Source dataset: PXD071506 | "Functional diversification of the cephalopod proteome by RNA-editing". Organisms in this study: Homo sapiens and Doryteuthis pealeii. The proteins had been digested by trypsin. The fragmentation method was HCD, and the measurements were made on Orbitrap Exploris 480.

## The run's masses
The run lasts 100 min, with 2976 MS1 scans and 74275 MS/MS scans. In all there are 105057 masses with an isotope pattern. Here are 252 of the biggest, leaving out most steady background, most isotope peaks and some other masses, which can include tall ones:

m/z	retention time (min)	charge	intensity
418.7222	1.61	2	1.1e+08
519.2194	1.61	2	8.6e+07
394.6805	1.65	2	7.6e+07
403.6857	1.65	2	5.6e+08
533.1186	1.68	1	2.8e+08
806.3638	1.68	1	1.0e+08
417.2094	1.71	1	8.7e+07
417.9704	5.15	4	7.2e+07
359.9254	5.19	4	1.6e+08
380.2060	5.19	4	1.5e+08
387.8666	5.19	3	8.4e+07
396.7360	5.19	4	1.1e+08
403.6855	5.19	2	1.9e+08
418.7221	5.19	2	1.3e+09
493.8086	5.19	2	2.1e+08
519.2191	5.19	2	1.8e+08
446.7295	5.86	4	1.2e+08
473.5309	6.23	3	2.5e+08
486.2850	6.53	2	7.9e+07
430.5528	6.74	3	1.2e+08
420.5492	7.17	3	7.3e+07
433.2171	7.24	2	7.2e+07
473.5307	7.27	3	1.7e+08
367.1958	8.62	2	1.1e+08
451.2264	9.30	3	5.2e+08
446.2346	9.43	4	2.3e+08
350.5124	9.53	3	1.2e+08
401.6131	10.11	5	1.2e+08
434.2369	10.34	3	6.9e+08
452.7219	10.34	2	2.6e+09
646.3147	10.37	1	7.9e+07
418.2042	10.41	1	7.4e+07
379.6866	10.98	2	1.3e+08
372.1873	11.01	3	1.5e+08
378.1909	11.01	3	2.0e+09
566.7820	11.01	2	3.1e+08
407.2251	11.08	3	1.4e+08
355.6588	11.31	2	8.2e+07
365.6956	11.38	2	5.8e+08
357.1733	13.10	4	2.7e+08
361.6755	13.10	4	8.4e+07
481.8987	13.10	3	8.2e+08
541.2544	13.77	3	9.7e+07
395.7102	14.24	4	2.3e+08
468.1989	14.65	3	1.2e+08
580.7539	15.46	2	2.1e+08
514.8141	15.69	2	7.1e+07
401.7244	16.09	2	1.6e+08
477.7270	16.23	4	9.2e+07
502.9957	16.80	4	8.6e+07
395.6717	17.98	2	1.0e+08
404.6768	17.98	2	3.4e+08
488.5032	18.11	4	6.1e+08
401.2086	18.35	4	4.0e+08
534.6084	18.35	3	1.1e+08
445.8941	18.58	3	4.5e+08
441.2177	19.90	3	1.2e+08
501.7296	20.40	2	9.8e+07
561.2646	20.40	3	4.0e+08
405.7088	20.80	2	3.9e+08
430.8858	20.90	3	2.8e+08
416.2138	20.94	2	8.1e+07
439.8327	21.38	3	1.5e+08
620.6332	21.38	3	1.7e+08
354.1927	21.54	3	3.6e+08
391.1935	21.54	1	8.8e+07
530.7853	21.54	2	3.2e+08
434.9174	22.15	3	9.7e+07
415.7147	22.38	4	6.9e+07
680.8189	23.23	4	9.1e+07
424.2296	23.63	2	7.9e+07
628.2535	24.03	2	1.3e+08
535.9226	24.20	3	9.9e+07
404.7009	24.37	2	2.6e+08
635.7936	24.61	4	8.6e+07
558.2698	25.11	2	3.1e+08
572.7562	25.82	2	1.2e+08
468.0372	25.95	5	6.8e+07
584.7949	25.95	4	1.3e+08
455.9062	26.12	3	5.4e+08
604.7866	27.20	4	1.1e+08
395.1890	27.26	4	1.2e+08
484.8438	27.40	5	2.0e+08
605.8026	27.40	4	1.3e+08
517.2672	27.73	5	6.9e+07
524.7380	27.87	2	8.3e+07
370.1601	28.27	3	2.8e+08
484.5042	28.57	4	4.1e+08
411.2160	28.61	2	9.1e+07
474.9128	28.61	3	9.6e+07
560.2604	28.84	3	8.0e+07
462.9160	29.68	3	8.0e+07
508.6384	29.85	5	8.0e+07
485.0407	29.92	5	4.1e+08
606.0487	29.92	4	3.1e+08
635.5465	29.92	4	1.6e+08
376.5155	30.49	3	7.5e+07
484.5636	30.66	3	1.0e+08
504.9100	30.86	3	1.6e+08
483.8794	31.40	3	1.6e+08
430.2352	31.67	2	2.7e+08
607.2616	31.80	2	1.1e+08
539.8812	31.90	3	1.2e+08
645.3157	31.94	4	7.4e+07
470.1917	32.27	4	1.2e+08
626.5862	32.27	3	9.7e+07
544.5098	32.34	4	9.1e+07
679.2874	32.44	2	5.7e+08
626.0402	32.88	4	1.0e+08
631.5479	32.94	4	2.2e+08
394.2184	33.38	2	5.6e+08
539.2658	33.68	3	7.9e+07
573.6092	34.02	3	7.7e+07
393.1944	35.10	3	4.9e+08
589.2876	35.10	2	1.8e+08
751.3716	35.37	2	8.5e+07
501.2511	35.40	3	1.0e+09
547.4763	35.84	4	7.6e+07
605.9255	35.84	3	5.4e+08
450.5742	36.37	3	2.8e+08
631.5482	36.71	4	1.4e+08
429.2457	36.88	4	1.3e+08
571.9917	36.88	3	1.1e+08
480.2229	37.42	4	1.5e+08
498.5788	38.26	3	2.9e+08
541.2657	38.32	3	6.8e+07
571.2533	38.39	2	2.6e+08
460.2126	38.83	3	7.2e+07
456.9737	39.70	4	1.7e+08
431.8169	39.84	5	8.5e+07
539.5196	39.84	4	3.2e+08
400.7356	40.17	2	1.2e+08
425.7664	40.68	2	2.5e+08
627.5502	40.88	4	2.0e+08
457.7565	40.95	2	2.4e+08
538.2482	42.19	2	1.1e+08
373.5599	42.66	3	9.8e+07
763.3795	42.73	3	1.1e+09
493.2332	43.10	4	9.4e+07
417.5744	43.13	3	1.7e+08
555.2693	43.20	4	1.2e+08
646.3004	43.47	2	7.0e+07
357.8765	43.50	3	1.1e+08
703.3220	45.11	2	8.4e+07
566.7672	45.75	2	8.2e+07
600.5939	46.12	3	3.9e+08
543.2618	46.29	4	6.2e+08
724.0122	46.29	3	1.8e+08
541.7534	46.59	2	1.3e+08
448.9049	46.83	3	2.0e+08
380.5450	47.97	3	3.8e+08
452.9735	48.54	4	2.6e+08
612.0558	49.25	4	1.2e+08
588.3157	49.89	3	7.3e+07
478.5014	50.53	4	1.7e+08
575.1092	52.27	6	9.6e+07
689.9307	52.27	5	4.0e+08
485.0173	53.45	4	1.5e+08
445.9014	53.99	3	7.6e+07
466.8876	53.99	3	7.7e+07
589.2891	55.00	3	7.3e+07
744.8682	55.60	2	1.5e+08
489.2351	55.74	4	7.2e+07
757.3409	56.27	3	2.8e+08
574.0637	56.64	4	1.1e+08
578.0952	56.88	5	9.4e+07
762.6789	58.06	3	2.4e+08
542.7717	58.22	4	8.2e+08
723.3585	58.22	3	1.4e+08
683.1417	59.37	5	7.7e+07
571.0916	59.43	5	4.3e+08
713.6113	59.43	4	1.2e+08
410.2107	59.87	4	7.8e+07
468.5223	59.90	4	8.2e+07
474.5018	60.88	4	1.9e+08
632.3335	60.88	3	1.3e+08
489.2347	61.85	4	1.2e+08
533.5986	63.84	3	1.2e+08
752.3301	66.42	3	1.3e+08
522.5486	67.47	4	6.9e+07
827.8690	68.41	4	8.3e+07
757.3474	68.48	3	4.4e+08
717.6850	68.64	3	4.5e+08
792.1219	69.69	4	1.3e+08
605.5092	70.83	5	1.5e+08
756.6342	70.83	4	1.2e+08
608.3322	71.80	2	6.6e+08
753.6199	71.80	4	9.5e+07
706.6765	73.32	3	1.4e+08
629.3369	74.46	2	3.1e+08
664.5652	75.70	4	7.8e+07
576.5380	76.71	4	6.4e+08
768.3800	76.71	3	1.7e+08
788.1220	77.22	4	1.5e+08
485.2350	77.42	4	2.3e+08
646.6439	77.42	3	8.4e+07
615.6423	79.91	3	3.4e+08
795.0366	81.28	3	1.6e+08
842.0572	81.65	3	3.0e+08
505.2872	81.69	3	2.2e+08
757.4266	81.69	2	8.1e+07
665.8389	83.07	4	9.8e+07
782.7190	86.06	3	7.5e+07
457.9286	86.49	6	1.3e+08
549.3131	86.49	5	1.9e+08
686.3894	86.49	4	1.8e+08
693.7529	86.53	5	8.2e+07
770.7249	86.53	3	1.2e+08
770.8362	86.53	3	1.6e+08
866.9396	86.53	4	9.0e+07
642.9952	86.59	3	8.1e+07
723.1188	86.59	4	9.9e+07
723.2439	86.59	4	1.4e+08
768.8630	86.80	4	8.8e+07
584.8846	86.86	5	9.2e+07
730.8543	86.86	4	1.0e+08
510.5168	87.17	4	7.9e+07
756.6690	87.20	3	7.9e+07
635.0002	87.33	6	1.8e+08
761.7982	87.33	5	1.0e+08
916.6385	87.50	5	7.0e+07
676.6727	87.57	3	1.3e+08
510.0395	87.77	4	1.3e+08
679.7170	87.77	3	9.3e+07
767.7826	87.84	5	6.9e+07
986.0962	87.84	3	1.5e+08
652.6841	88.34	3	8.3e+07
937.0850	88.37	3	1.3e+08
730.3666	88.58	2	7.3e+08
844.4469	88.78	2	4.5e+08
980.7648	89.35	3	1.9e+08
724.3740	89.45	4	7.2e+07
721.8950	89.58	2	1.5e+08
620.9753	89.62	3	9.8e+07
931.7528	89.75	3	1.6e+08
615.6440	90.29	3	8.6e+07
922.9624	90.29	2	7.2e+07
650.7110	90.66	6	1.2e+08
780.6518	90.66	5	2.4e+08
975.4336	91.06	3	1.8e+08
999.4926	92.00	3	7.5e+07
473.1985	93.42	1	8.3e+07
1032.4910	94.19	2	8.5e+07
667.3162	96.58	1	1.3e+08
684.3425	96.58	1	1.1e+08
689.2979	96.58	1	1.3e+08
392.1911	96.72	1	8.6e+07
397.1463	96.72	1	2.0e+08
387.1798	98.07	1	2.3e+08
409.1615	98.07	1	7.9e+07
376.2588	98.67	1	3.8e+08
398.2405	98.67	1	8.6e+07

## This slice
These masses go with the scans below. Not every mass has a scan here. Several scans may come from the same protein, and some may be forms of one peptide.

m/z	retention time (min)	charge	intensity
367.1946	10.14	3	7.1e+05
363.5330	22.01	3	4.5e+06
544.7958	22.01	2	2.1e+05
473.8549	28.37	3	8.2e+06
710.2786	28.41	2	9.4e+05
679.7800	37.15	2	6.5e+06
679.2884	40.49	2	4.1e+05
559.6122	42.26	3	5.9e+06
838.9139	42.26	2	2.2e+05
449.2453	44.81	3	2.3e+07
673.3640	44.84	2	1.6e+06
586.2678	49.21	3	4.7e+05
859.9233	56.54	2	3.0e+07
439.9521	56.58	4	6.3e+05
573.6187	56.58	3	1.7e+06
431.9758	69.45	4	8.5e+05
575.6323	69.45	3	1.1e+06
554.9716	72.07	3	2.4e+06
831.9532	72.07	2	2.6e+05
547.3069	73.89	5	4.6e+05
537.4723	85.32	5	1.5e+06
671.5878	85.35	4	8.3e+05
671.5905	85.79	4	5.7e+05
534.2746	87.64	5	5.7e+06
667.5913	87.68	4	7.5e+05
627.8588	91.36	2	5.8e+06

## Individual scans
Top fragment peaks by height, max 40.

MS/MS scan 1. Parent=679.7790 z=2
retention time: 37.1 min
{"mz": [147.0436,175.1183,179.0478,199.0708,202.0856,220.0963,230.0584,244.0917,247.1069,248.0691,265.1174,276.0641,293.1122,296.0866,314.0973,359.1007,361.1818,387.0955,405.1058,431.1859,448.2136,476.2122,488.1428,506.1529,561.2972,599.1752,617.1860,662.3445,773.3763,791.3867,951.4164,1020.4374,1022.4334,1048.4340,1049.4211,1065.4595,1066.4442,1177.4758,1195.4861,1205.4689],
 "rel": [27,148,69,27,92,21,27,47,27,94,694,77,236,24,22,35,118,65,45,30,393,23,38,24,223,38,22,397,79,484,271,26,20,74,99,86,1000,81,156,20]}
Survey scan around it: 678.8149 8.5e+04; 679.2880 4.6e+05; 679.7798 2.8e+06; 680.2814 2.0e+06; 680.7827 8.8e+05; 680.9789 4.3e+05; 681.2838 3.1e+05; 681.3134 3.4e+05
Proposed peptide: YEN(+0.98)C(+57.02)ETISGER - 99%
Source protein: Na+/K+ ATPase beta subunit (A4LAB0, Doryteuthis pealeii)
Identified fragments:
y1: 175.1183
int N(+0.98)C(+57.02)-CO: 248.0691
a2: 265.1174
int N(+0.98)C(+57.02): 276.0641
b2: 293.1122
y3: 361.1818
int EN(+0.98)C(+57.02)-H2O: 387.0955
int EN(+0.98)C(+57.02): 405.1058
y4-NH3: 431.1859
y4: 448.2136
y8^2+: 476.2122
int N(+0.98)C(+57.02)ET: 506.1529
y5: 561.2972
y6: 662.3445
y7-H2O: 773.3763
y7: 791.3867
y8: 951.4164
y9-H2O: 1048.4340
y9-NH3: 1049.4211
y9: 1066.4442
y10-H2O: 1177.4758
y10: 1195.4861

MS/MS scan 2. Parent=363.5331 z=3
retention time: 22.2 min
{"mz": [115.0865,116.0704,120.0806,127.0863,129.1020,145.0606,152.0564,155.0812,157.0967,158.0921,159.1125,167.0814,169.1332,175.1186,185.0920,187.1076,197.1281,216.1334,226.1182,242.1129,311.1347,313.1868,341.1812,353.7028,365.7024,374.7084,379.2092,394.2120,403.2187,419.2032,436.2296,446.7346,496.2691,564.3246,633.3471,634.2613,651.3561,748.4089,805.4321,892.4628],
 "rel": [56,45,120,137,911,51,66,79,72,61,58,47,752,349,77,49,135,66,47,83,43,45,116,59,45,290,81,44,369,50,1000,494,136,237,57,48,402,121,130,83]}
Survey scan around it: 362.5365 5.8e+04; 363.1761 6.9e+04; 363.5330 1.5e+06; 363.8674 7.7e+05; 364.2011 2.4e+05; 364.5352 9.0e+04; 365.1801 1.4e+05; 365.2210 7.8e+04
Proposed peptide: PVSGPSKGGFR - 99%
Source protein: Na+/K+ ATPase beta subunit (A4LAB0, Doryteuthis pealeii)
Identified fragments:
imm. F: 120.0806
int GP-CO: 127.0863
int SG: 145.0606
int GP: 155.0812
int PS-CO: 157.0967
y1-NH3: 158.0921
int VS-CO: 159.1125
int PS-H2O: 167.0814
a2: 169.1332
y1: 175.1186
int PS: 185.0920
int VS: 187.1076
b2: 197.1281
int SK: 216.1334
int SGP: 242.1129
a4: 313.1868
b4: 341.1812
y7-H2O^2+: 365.7024
y7^2+: 374.7084
y3: 379.2092
y8-H2O^2+: 394.2120
y8^2+: 403.2187
y4-NH3: 419.2032
y4: 436.2296
y9^2+: 446.7346
y10^2+: 496.2691
y5: 564.3246
y6-H2O: 633.3471
y6: 651.3561
y7: 748.4089
y8: 805.4321
y9: 892.4628

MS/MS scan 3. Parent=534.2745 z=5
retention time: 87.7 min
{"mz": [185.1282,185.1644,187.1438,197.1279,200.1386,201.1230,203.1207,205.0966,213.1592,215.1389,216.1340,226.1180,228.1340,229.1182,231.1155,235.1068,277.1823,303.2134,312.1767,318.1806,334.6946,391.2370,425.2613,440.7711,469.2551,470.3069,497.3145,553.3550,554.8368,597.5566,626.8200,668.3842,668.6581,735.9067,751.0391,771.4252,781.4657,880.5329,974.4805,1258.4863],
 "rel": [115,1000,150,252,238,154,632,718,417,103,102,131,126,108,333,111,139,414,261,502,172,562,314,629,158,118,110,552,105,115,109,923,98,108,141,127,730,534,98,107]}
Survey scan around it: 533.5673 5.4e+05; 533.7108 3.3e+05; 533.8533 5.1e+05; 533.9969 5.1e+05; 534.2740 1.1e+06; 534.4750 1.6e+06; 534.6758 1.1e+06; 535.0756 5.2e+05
Proposed peptide: GFLVMVEC(+119.00)KAYAENIVIDKLHR - 85%
Source protein: Na+/K+ ATPase beta subunit (A4LAB0, Doryteuthis pealeii)
Identified fragments:
int LV-CO: 185.1644
int KA: 200.1386
int VE-CO: 201.1230
int VM-CO: 203.1207
b2: 205.0966
int LV: 213.1592
int NI: 228.1340
int VE: 229.1182
int VM: 231.1155
int AY: 235.1068
y4^2+: 277.1823
y2: 312.1767
b3: 318.1806
y5^2+: 334.6946
y6^2+: 391.2370
y3: 425.2613
y7^2+: 440.7711
y8^2+: 497.3145
y4: 553.3550
y5: 668.3842
y12^2+: 735.9067
y18^3+: 751.0391
y13^2+: 771.4252
y6: 781.4657
y7: 880.5329

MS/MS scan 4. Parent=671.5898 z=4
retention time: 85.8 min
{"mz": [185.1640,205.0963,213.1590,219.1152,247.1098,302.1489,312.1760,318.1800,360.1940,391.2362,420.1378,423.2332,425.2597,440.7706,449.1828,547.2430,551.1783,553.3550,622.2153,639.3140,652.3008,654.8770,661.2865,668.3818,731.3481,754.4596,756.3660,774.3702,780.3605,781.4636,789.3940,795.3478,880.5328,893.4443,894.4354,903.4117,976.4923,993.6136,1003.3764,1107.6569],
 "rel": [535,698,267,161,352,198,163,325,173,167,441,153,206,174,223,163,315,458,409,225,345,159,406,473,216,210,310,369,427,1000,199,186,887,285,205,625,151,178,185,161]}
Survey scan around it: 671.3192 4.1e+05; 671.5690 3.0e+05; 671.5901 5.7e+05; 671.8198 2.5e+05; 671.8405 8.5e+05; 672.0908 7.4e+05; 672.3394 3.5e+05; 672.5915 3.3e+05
Against scan 3, the neutral mass is about 15.99 Da heavier. The peaks in common include scan 3's y2, y3, y4, y5, y6, y6^2+, y7 and y7^2+. Moved by the same mass, divided by the ion's charge: that scan's y18^3+ to 756.3660.
Proposed peptide: GFLVM(+15.99)VEC(+119.00)KAYAENIVIDKLHR - 80%
Source protein: Na+/K+ ATPase beta subunit (A4LAB0, Doryteuthis pealeii), if the peptide is right
Identified fragments:
int LV-CO: 185.1640
b2: 205.0963
int LV: 213.1590
int VM(+15.99)-CO: 219.1152
int VM(+15.99): 247.1098
y2: 312.1760
b3: 318.1800
int LVM(+15.99): 360.1940
y6^2+: 391.2362
y3: 425.2597
y7^2+: 440.7706
y4: 553.3550
y5: 668.3818
y18^3+: 756.3660
y6: 781.4636
y19^3+: 789.3940
y7: 880.5328
y8: 993.6136
y9: 1107.6569

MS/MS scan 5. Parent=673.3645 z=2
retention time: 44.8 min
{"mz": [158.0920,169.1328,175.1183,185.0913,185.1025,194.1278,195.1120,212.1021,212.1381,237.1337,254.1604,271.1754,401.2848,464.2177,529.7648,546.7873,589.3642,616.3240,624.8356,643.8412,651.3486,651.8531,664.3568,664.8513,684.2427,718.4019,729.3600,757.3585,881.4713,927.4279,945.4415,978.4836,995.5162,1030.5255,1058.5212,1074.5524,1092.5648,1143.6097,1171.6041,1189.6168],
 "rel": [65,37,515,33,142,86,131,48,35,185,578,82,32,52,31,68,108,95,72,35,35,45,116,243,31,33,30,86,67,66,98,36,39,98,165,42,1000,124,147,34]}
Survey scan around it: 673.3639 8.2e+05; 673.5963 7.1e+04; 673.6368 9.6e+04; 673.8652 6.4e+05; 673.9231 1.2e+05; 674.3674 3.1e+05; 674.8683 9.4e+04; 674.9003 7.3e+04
Proposed peptide: PRPNYESTLIR - 99%
Source protein: Na+/K+ ATPase beta subunit (A4LAB0, Doryteuthis pealeii)
Identified fragments:
y1-NH3: 158.0920
y1: 175.1183
int PN: 212.1021
b2-NH3: 237.1337
b2: 254.1604
y2-NH3: 271.1754
y3: 401.2848
b8-H2O^2+: 464.2177
b9^2+: 529.7648
y9^2+: 546.7873
y5: 589.3642
y10-NH3^2+: 616.3240
y10^2+: 624.8356
parent-H2O^2+: 664.3568
parent-NH3^2+: 664.8513
y6: 718.4019
a6: 729.3600
b6: 757.3585
y7: 881.4713
b8-H2O: 927.4279
b8: 945.4415
y8-NH3: 978.4836
y8: 995.5162
a9: 1030.5255
b9: 1058.5212
y9-H2O: 1074.5524
y9: 1092.5648
a10: 1143.6097
b10: 1171.6041

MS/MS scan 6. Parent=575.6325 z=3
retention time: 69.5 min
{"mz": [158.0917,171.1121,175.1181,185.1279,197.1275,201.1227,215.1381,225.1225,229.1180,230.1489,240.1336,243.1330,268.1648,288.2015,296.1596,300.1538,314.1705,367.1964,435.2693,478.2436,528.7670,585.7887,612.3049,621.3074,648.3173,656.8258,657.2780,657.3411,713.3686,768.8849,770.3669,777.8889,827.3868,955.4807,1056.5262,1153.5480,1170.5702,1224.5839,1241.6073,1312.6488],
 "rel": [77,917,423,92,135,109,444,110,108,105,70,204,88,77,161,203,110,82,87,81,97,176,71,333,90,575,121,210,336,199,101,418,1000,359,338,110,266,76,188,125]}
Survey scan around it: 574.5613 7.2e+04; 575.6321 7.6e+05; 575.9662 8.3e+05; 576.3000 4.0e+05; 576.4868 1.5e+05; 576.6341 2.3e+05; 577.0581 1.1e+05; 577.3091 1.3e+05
Proposed peptide: AVELAANTKGIC(+119.00)FIR - 90%
Source protein: Transketolase (TKT, P29401, Homo sapiens)
Identified fragments:
y1-NH3: 158.0917
b2: 171.1121
y1: 175.1181
int LA: 185.1279
int VE-CO: 201.1227
int EL-CO: 215.1381
int EL-H2O: 225.1225
int VE: 229.1180
int TK: 230.1489
int EL: 243.1330
y2: 288.2015
int ELA-H2O: 296.1596
b3: 300.1538
int ELA: 314.1705
y3: 435.2693
y7^2+: 478.2436
y8^2+: 528.7670
y9^2+: 585.7887
y10-H2O^2+: 612.3049
y10^2+: 621.3074
y11-NH3^2+: 648.3173
y11^2+: 656.8258
y4: 657.2780
y12^2+: 713.3686
y13-H2O^2+: 768.8849
y5: 770.3669
y13^2+: 777.8889
y6: 827.3868
y7: 955.4807
y8: 1056.5262
y9-NH3: 1153.5480
y9: 1170.5702
y10-NH3: 1224.5839
y10: 1241.6073
y11: 1312.6488

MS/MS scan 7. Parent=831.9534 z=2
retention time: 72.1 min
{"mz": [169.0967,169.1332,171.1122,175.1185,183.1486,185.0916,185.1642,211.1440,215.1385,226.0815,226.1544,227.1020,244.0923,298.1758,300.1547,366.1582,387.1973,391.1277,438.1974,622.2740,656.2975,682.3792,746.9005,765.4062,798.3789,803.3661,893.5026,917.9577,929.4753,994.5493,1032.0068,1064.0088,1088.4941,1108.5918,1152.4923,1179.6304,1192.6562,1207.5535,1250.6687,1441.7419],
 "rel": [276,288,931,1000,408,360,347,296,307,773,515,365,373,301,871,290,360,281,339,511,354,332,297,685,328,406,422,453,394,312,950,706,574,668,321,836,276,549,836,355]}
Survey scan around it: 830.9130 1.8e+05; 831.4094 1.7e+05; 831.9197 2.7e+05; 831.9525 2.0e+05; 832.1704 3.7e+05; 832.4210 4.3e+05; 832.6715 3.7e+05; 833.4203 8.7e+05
Compared with scan 6, the neutral mass is about 61.98 Da lighter. Recurring here: scan 6's b2, b3 and y1. Shifted by that mass: scan 6's y6 to 765.4062, y7 to 893.5026, y8 to 994.5493, y9 to 1108.5918, y10 to 1179.6304.
Proposed peptide: AVELAANTKGIC(+57.02)FIR - 99%
Source protein: Transketolase (TKT, P29401, Homo sapiens)
Identified fragments:
b2: 171.1122
y1: 175.1185
b3: 300.1547
y12^2+: 682.3792
y13^2+: 746.9005
y6: 765.4062
y7: 893.5026
y8: 994.5493
y9: 1108.5918
y10: 1179.6304
y11: 1250.6687

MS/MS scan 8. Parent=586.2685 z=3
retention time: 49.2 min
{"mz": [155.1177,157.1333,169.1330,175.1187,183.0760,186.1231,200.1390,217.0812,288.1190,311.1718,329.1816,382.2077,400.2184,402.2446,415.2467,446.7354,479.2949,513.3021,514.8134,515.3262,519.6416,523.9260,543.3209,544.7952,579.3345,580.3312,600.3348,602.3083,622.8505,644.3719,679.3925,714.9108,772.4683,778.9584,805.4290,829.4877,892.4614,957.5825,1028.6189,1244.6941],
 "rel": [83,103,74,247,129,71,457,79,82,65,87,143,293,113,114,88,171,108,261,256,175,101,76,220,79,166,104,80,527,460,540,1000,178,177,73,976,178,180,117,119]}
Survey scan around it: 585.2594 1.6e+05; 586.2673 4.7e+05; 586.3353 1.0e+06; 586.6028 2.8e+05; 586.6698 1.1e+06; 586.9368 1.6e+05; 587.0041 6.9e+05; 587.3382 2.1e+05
Compared with scan 2, this peptide measures about 668.21 Da heavier. The peaks in common include that scan's y1, y8, y9 and y9^2+.
Proposed peptide: ATS(+79.97)DVDPVSGPSKGGFR - 50%; AT(+79.97)SDVDPVSGPSKGGFR - 35%
The site of the modification is ambiguous.
Source protein: Na+/K+ ATPase beta subunit (A4LAB0, Doryteuthis pealeii)
Identified fragments, assuming the first:
y1: 175.1187
y9^2+: 446.7354
y11^2+: 544.7952
y12^2+: 602.3083
y8: 805.4290
y9: 892.4614

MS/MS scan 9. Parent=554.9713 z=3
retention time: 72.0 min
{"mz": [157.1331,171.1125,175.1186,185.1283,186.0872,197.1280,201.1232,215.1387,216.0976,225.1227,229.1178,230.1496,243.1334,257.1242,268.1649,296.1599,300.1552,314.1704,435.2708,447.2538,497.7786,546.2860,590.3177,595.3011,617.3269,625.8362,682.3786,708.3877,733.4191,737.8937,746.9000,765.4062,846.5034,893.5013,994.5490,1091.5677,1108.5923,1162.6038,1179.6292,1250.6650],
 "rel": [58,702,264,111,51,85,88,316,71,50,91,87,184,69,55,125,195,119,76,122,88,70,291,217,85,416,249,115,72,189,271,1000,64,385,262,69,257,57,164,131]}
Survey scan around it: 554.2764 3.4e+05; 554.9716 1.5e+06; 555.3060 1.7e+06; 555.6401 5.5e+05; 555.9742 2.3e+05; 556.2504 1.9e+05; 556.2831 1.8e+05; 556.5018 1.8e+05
The same neutral mass as scan 7, at another charge and at about the same time. Recurring here: scan 7's y6, y7, y8, y9, y10, y11, y12^2+ and y13^2+.
Proposed peptide: AVELAANTKGIC(+57.02)FIR - 99%
Source protein: Transketolase (TKT, P29401, Homo sapiens)
Identified fragments:
int LA-CO: 157.1331
b2: 171.1125
y1: 175.1186
int LA: 185.1283
int AN: 186.0872
int VE-CO: 201.1232
int EL-CO: 215.1387
int NT: 216.0976
int EL-H2O: 225.1227
int VE: 229.1178
int TK: 230.1496
int EL: 243.1334
int AAN: 257.1242
int ELA-H2O: 296.1599
b3: 300.1552
int ELA: 314.1704
y3: 435.2708
y7^2+: 447.2538
y8^2+: 497.7786
y9-NH3^2+: 546.2860
y10^2+: 590.3177
y4: 595.3011
y11-NH3^2+: 617.3269
y11^2+: 625.8362
y12^2+: 682.3786
y5: 708.3877
y13-H2O^2+: 737.8937
y13^2+: 746.9000
y6: 765.4062
y7: 893.5013
y8: 994.5490
y9-NH3: 1091.5677
y9: 1108.5923
y10-NH3: 1162.6038
y10: 1179.6292
y11: 1250.6650

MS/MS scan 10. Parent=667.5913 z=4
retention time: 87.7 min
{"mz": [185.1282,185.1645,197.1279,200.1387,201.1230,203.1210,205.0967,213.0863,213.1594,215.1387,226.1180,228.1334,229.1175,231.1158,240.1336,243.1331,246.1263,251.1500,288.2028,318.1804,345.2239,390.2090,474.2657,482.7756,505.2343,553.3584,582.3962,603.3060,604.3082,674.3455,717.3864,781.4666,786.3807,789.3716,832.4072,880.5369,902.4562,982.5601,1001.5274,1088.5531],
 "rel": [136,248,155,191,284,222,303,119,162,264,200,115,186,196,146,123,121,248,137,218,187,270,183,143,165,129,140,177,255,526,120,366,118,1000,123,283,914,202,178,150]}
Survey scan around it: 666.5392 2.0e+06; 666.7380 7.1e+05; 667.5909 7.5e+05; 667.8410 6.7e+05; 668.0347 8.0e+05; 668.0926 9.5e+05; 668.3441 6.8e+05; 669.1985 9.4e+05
Proposed peptide: GFLVMVEC(+119.00)KAYAENIVIDKLHR - 30%
Source protein: Na+/K+ ATPase beta subunit (A4LAB0, Doryteuthis pealeii), if the peptide is right
Identified fragments:
b2: 205.0967
b3: 318.1804
y4: 553.3584
y6: 781.4666
y7: 880.5369

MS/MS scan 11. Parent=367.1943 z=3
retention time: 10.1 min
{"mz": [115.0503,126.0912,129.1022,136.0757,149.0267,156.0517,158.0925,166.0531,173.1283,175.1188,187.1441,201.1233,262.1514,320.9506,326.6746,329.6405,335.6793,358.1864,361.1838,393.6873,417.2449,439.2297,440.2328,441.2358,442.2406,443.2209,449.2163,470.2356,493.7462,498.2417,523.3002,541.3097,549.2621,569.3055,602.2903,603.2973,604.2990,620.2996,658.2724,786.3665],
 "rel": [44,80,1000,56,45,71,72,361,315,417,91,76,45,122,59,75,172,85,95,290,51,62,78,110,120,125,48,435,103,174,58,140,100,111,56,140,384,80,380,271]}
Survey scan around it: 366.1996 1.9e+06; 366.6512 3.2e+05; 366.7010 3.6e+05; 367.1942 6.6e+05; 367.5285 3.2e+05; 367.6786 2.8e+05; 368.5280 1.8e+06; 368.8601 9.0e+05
Proposed peptide: ITVKC(+57.02)HGER - 99%
Source protein: Na+/K+ ATPase beta subunit (A4LAB0, Doryteuthis pealeii)
Identified fragments:
y1-NH3: 158.0925
y1: 175.1188
a2: 187.1441
y5^2+: 329.6405
y3: 361.1838
y6^2+: 393.6873
y7^2+: 443.2209
y8^2+: 493.7462
y4: 498.2417
y5: 658.2724
y6: 786.3665

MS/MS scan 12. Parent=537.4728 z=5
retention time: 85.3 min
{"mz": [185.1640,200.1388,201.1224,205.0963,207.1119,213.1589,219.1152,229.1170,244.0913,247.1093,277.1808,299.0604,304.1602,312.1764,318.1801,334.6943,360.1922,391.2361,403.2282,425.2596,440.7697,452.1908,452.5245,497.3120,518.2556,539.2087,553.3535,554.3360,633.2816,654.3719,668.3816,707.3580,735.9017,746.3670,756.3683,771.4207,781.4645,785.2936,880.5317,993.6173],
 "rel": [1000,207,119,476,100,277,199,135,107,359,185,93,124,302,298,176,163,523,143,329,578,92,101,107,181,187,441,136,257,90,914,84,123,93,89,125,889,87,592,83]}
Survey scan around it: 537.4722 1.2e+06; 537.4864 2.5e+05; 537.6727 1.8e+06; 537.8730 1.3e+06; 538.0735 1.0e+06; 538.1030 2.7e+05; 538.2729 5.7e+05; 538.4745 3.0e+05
Compared with scan 3, this peptide measures about 15.99 Da heavier. Shared peaks include scan 3's y5^2+, y6, y6^2+, y7, y7^2+, y8^2+, y12^2+ and y13^2+. Shifted by that mass, divided by the ion's charge: that scan's y18^3+ to 756.3683.
Proposed peptide: GFLVM(+15.99)VEC(+119.00)KAYAENIVIDKLHR - 85%
Source protein: Na+/K+ ATPase beta subunit (A4LAB0, Doryteuthis pealeii)
Identified fragments:
int LV-CO: 185.1640
int KA: 200.1388
int VE-CO: 201.1224
b2: 205.0963
int LV: 213.1589
int VM(+15.99)-CO: 219.1152
int VE: 229.1170
int EN: 244.0913
int VM(+15.99): 247.1093
y4^2+: 277.1808
y2: 312.1764
b3: 318.1801
y5^2+: 334.6943
int LVM(+15.99): 360.1922
y6^2+: 391.2361
y3: 425.2596
y7^2+: 440.7697
y8^2+: 497.3120
y4: 553.3535
y9^2+: 554.3360
y11^2+: 654.3719
y5: 668.3816
y17^3+: 707.3580
y12^2+: 735.9017
y18^3+: 756.3683
y13^2+: 771.4207
y6: 781.4645
y7: 880.5317
y8: 993.6173

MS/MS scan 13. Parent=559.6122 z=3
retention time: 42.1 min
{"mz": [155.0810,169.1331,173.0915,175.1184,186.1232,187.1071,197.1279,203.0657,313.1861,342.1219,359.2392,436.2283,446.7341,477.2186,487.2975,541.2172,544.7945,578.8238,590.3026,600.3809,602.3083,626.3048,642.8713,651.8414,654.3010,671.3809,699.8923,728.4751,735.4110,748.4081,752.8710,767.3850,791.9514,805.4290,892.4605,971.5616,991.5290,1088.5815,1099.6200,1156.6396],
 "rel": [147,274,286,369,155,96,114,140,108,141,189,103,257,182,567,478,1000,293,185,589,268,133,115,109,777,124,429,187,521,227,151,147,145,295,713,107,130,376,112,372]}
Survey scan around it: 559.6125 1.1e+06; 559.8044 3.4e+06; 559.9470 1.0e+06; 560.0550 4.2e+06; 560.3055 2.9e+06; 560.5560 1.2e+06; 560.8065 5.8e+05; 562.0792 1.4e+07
Compared with scan 2, the neutral mass is about 588.24 Da heavier. Shared peaks include that scan's y1, y4, y7, y8, y9 and y9^2+.
Proposed peptide: ATSDVDPVSGPSKGGFR - 99%
Source protein: Na+/K+ ATPase beta subunit (A4LAB0, Doryteuthis pealeii)
Identified fragments:
b2-H2O: 155.0810
b2: 173.0915
y1: 175.1184
int PSK: 313.1861
y4: 436.2283
y9^2+: 446.7341
y11^2+: 544.7945
y12^2+: 602.3083
y13^2+: 651.8414
y7: 748.4081
y15^2+: 752.8710
y8: 805.4290
y9: 892.4605
y10: 991.5290
y11: 1088.5815

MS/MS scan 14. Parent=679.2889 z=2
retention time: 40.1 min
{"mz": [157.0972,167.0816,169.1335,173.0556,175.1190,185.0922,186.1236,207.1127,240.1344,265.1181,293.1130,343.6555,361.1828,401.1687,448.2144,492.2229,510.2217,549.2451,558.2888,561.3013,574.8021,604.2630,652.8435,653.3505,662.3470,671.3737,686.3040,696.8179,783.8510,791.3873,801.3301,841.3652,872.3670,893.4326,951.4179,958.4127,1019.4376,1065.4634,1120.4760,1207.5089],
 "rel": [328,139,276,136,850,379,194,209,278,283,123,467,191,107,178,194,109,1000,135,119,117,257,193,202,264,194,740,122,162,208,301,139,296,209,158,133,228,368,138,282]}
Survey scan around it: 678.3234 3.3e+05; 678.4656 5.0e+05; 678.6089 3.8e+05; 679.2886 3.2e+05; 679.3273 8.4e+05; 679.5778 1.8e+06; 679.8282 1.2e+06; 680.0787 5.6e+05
Relative to scan 1, this peptide measures about 0.98 Da lighter. The peaks in common include that scan's b2, y1, y3, y4, y5, y6, y7 and y8. Shifted by that mass: scan 1's y9 to 1065.4634.
Proposed peptide: YENC(+57.02)ETISGER - 99%
Source protein: Na+/K+ ATPase beta subunit (A4LAB0, Doryteuthis pealeii)
Identified fragments:
y1: 175.1190
a2: 265.1181
b2: 293.1130
y3: 361.1828
y4: 448.2144
y5: 561.3013
y6: 662.3470
y7: 791.3873
y8: 951.4179
y9: 1065.4634

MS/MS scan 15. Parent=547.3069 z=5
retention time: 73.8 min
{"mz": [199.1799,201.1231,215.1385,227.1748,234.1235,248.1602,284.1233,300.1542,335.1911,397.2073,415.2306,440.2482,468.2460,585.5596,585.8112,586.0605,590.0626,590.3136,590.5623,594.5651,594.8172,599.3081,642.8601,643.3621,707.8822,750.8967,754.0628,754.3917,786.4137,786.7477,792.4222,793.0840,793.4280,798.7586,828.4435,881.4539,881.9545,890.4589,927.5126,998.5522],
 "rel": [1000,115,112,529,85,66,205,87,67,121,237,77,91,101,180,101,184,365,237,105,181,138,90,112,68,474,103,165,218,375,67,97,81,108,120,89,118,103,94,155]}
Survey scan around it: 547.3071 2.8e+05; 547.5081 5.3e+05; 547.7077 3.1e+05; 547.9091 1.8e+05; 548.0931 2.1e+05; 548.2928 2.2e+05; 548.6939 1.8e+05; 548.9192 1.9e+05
Proposed peptide: unknown

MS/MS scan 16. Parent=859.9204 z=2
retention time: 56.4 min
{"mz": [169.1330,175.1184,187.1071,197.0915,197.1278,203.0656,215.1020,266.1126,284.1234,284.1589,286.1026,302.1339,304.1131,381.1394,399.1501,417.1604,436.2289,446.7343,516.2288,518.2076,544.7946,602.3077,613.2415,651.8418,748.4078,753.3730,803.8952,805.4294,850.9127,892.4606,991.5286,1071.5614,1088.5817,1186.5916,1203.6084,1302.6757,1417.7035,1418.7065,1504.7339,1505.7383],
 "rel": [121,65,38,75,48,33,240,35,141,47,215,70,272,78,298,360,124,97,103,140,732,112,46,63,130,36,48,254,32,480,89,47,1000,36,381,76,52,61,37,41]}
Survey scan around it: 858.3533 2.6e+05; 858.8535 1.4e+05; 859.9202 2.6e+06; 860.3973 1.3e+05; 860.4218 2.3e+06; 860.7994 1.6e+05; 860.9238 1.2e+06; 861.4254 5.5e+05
Relative to scan 13, the neutral mass is about 42.01 Da heavier. The peaks in common include scan 13's y8, y9, y9^2+, y10, y11, y11^2+, y12^2+ and y13^2+. Shifted by that mass: scan 13's b2 to 215.1020.
Proposed peptide: (+42.01)-ATSDVDPVSGPSKGGFR - 99%
Source protein: Na+/K+ ATPase beta subunit (A4LAB0, Doryteuthis pealeii)
Identified fragments:
int PV-CO: 169.1330
y1: 175.1184
a2: 187.1071
b2-H2O: 197.0915
int PV: 197.1278
int SD: 203.0656
b2: 215.1020
b3-H2O: 284.1234
int PVS: 284.1589
int TSD-H2O: 286.1026
b3: 302.1339
int TSD: 304.1131
b4-H2O: 399.1501
b4: 417.1604
y4: 436.2289
y9^2+: 446.7343
b5: 516.2288
y11^2+: 544.7946
y12^2+: 602.3077
b6-H2O: 613.2415
y13^2+: 651.8418
y7: 748.4078
y8: 805.4294
parent-H2O^2+: 850.9127
y9: 892.4606
y10: 991.5286
y11-NH3: 1071.5614
y11: 1088.5817
y12-NH3: 1186.5916
y12: 1203.6084
y13: 1302.6757
y14: 1417.7035
y14 13C: 1418.7065
y15: 1504.7339
y15 13C: 1505.7383

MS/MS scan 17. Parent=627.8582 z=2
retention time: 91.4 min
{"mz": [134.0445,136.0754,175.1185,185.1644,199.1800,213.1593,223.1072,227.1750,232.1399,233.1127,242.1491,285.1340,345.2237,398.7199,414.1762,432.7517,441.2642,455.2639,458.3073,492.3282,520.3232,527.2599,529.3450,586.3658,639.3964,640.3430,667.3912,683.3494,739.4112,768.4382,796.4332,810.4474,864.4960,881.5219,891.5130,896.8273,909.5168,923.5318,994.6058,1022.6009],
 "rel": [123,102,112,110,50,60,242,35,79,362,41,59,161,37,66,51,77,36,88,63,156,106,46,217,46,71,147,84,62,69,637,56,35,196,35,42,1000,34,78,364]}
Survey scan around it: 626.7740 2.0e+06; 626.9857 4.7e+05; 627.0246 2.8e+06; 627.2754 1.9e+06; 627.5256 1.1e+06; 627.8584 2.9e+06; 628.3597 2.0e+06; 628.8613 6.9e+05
Proposed peptide: LGLVHFELLVD - 99%
Source protein: Na+/K+ ATPase beta subunit (A4LAB0, Doryteuthis pealeii)
Identified fragments:
y1: 134.0445
int LV-CO: 185.1644
int LL-CO: 199.1800
int LV: 213.1593
int LL: 227.1750
y2: 233.1127
int HF: 285.1340
b7^2+: 398.7199
int HFE: 414.1762
b8^2+: 455.2639
a5: 492.3282
b5: 520.3232
int HFEL: 527.2599
a6: 639.3964
b6: 667.3912
a7: 768.4382
b7: 796.4332
a8: 881.5219
b8-H2O: 891.5130
b8: 909.5168
a9: 994.6058
b9: 1022.6009

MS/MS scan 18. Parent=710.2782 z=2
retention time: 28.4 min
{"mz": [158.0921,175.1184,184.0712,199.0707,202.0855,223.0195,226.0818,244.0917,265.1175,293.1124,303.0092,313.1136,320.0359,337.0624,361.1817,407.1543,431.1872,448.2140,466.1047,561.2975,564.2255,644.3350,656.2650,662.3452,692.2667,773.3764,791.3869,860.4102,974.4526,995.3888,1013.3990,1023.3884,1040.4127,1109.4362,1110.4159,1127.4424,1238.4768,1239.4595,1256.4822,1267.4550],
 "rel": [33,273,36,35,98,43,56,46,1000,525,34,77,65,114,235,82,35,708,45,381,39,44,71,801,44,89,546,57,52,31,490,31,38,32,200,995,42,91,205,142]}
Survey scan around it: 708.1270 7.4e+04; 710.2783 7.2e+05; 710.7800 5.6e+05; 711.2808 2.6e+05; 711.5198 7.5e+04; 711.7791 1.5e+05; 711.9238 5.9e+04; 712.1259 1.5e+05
Against scan 14, the neutral mass is about 61.98 Da heavier. Shared peaks include scan 14's b2, y1, y3, y4, y5, y6 and y7. Shifted by that mass: scan 14's y8 to 1013.3990, y9 to 1127.4424.
Proposed peptide: YENC(+119.00)ETISGER - 90%
Source protein: Na+/K+ ATPase beta subunit (A4LAB0, Doryteuthis pealeii)
Identified fragments:
y1-NH3: 158.0921
y1: 175.1184
int EN-H2O: 226.0818
int EN: 244.0917
a2: 265.1175
b2: 293.1124
int NC(+119.00): 337.0624
y3: 361.1817
b3: 407.1543
y4-NH3: 431.1872
y4: 448.2140
int ENC(+119.00): 466.1047
y5: 561.2975
y9^2+: 564.2255
y6-H2O: 644.3350
y6: 662.3452
y7-H2O: 773.3764
y7: 791.3869
y8-H2O: 995.3888
y8: 1013.3990
y9-H2O: 1109.4362
y9-NH3: 1110.4159
y9: 1127.4424
y10-H2O: 1238.4768
y10-NH3: 1239.4595
y10: 1256.4822

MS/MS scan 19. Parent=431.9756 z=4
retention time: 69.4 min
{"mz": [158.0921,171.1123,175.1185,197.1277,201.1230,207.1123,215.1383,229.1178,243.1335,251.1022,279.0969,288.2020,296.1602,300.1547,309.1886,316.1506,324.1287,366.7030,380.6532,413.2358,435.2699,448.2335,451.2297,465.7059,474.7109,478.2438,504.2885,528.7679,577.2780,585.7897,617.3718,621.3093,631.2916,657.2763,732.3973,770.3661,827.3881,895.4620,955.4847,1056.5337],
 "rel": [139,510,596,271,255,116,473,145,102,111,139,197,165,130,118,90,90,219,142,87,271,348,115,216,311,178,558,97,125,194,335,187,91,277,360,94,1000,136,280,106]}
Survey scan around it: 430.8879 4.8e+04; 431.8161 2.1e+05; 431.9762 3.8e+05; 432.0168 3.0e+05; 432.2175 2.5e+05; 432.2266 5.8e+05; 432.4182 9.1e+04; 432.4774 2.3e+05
The same neutral mass as scan 6, in a different charge state and at about the same time. Shared peaks include that scan's y5, y6, y7, y7^2+, y8, y8^2+, y9^2+ and y10^2+.
Proposed peptide: AVELAANTKGIC(+119.00)FIR - 90%
Source protein: Transketolase (TKT, P29401, Homo sapiens)
Identified fragments:
y1-NH3: 158.0921
b2: 171.1123
y1: 175.1185
int VE-CO: 201.1230
int EL-CO: 215.1383
int VE: 229.1178
int EL: 243.1335
y2: 288.2020
b3: 300.1547
b4: 413.2358
y3: 435.2699
y7^2+: 478.2438
y8^2+: 528.7679
y9-NH3^2+: 577.2780
y9^2+: 585.7897
y10^2+: 621.3093
y4: 657.2763
y5: 770.3661
y6: 827.3881
y7: 955.4847
y8: 1056.5337

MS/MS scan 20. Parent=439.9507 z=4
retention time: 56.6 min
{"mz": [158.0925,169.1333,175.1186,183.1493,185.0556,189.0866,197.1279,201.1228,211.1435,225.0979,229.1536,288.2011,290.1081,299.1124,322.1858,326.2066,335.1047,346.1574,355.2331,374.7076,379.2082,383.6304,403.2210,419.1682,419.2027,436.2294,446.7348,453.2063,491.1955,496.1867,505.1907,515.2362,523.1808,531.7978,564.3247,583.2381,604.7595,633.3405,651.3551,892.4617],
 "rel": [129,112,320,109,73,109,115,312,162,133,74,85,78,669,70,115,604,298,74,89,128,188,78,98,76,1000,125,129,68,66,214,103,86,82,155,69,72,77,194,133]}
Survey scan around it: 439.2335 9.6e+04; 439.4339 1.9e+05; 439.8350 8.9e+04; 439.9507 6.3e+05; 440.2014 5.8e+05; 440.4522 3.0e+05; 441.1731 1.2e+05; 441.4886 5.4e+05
Against scan 13, this peptide measures about 79.96 Da heavier. The peaks in common include scan 13's y1, y4, y9 and y9^2+.
Proposed peptide: ATS(+79.97)DVDPVSGPSKGGFR - 60%; AT(+79.97)SDVDPVSGPSKGGFR - 40%
The site of the modification is ambiguous.
Source protein: Na+/K+ ATPase beta subunit (A4LAB0, Doryteuthis pealeii)
Identified fragments, assuming the first:
y1-NH3: 158.0925
y1: 175.1186
y2: 322.1858
y7^2+: 374.7076
y3: 379.2082
y8^2+: 403.2210
y4-NH3: 419.2027
y4: 436.2294
y9^2+: 446.7348
y5: 564.3247
y6-H2O: 633.3405
y6: 651.3551
y9: 892.4617

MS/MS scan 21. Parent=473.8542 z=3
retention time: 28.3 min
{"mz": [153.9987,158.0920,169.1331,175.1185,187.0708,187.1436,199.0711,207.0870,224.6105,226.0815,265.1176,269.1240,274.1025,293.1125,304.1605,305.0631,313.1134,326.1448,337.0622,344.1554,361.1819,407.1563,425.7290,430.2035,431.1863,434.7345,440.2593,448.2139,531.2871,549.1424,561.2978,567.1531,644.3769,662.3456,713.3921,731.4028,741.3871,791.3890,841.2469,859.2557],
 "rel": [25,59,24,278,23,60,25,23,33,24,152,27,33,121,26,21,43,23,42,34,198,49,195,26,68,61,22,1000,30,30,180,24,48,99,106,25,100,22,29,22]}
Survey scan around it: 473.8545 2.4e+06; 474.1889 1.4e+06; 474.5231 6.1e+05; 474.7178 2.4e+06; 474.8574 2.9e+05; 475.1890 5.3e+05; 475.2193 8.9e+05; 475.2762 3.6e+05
Same neutral mass as scan 18, in a different charge state and at about the same time. Recurring here: scan 18's b2, b3, y1, y3, y4, y5, y6 and y7.
Proposed peptide: YENC(+119.00)ETISGER - 90%
Source protein: Na+/K+ ATPase beta subunit (A4LAB0, Doryteuthis pealeii)
Identified fragments:
y1-NH3: 158.0920
y1: 175.1185
int GE: 187.0708
y4^2+: 224.6105
a2: 265.1176
int SGE: 274.1025
b2: 293.1125
y2: 304.1605
int NC(+119.00): 337.0622
y3-NH3: 344.1554
y3: 361.1819
b3: 407.1563
y4-H2O: 430.2035
y4-NH3: 431.1863
y4: 448.2139
y5: 561.2978
int NC(+119.00)ET: 567.1531
y6: 662.3456
y7: 791.3890
b6-H2O: 841.2469
b6: 859.2557

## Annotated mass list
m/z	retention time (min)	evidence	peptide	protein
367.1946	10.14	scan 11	ITVKC(+57.02)HGER	Na+/K+ ATPase beta subunit (A4LAB0)
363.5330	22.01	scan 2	PVSGPSKGGFR	Na+/K+ ATPase beta subunit (A4LAB0)
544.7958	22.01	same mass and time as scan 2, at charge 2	PVSGPSKGGFR	Na+/K+ ATPase beta subunit (A4LAB0)
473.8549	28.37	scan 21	YENC(+119.00)ETISGER	Na+/K+ ATPase beta subunit (A4LAB0)
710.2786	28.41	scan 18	YENC(+119.00)ETISGER	Na+/K+ ATPase beta subunit (A4LAB0)
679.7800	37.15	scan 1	YEN(+0.98)C(+57.02)ETISGER	Na+/K+ ATPase beta subunit (A4LAB0)
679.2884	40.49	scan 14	YENC(+57.02)ETISGER	Na+/K+ ATPase beta subunit (A4LAB0)
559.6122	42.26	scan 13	ATSDVDPVSGPSKGGFR	Na+/K+ ATPase beta subunit (A4LAB0)
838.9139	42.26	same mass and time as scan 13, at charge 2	ATSDVDPVSGPSKGGFR	Na+/K+ ATPase beta subunit (A4LAB0)
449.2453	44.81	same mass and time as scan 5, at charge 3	PRPNYESTLIR	Na+/K+ ATPase beta subunit (A4LAB0)
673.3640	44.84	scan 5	PRPNYESTLIR	Na+/K+ ATPase beta subunit (A4LAB0)
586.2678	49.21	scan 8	ATS(+79.97)DVDPVSGPSKGGFR (site uncertain)	Na+/K+ ATPase beta subunit (A4LAB0)
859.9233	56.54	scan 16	(+42.01)-ATSDVDPVSGPSKGGFR	Na+/K+ ATPase beta subunit (A4LAB0)
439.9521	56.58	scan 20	ATS(+79.97)DVDPVSGPSKGGFR (site uncertain)	Na+/K+ ATPase beta subunit (A4LAB0)
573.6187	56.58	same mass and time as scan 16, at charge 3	(+42.01)-ATSDVDPVSGPSKGGFR	Na+/K+ ATPase beta subunit (A4LAB0)
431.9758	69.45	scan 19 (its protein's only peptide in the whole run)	AVELAANTKGIC(+119.00)FIR	TKT (rests on one peptide)
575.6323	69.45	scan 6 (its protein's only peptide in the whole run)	AVELAANTKGIC(+119.00)FIR	TKT (rests on one peptide)
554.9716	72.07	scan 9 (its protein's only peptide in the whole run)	AVELAANTKGIC(+57.02)FIR	TKT (rests on one peptide)
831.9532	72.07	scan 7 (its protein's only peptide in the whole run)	AVELAANTKGIC(+57.02)FIR	TKT (rests on one peptide)
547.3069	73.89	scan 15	unassigned	-
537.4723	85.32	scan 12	GFLVM(+15.99)VEC(+119.00)KAYAENIVIDKLHR	Na+/K+ ATPase beta subunit (A4LAB0)
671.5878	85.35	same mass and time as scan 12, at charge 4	GFLVM(+15.99)VEC(+119.00)KAYAENIVIDKLHR	Na+/K+ ATPase beta subunit (A4LAB0)
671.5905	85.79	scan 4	GFLVM(+15.99)VEC(+119.00)KAYAENIVIDKLHR (uncertain)	Na+/K+ ATPase beta subunit (A4LAB0), if the peptide is right
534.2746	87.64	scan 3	GFLVMVEC(+119.00)KAYAENIVIDKLHR	Na+/K+ ATPase beta subunit (A4LAB0)
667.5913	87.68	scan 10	GFLVMVEC(+119.00)KAYAENIVIDKLHR (only a guess)	Na+/K+ ATPase beta subunit (A4LAB0), if the peptide is right
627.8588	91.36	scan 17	LGLVHFELLVD	Na+/K+ ATPase beta subunit (A4LAB0)

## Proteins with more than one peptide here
- Scans 1, 2, 3, 5, 8, 11, 12, 13, 14, 16, 17, 18, 20 and 21: 7 peptides of Na+/K+ ATPase beta subunit (A4LAB0, Doryteuthis pealeii). These scans cover residues 2-18, 97-107, 138-148, 215-223 and 269-301 of its 301 residues. Scans 4 and 10 may belong here too.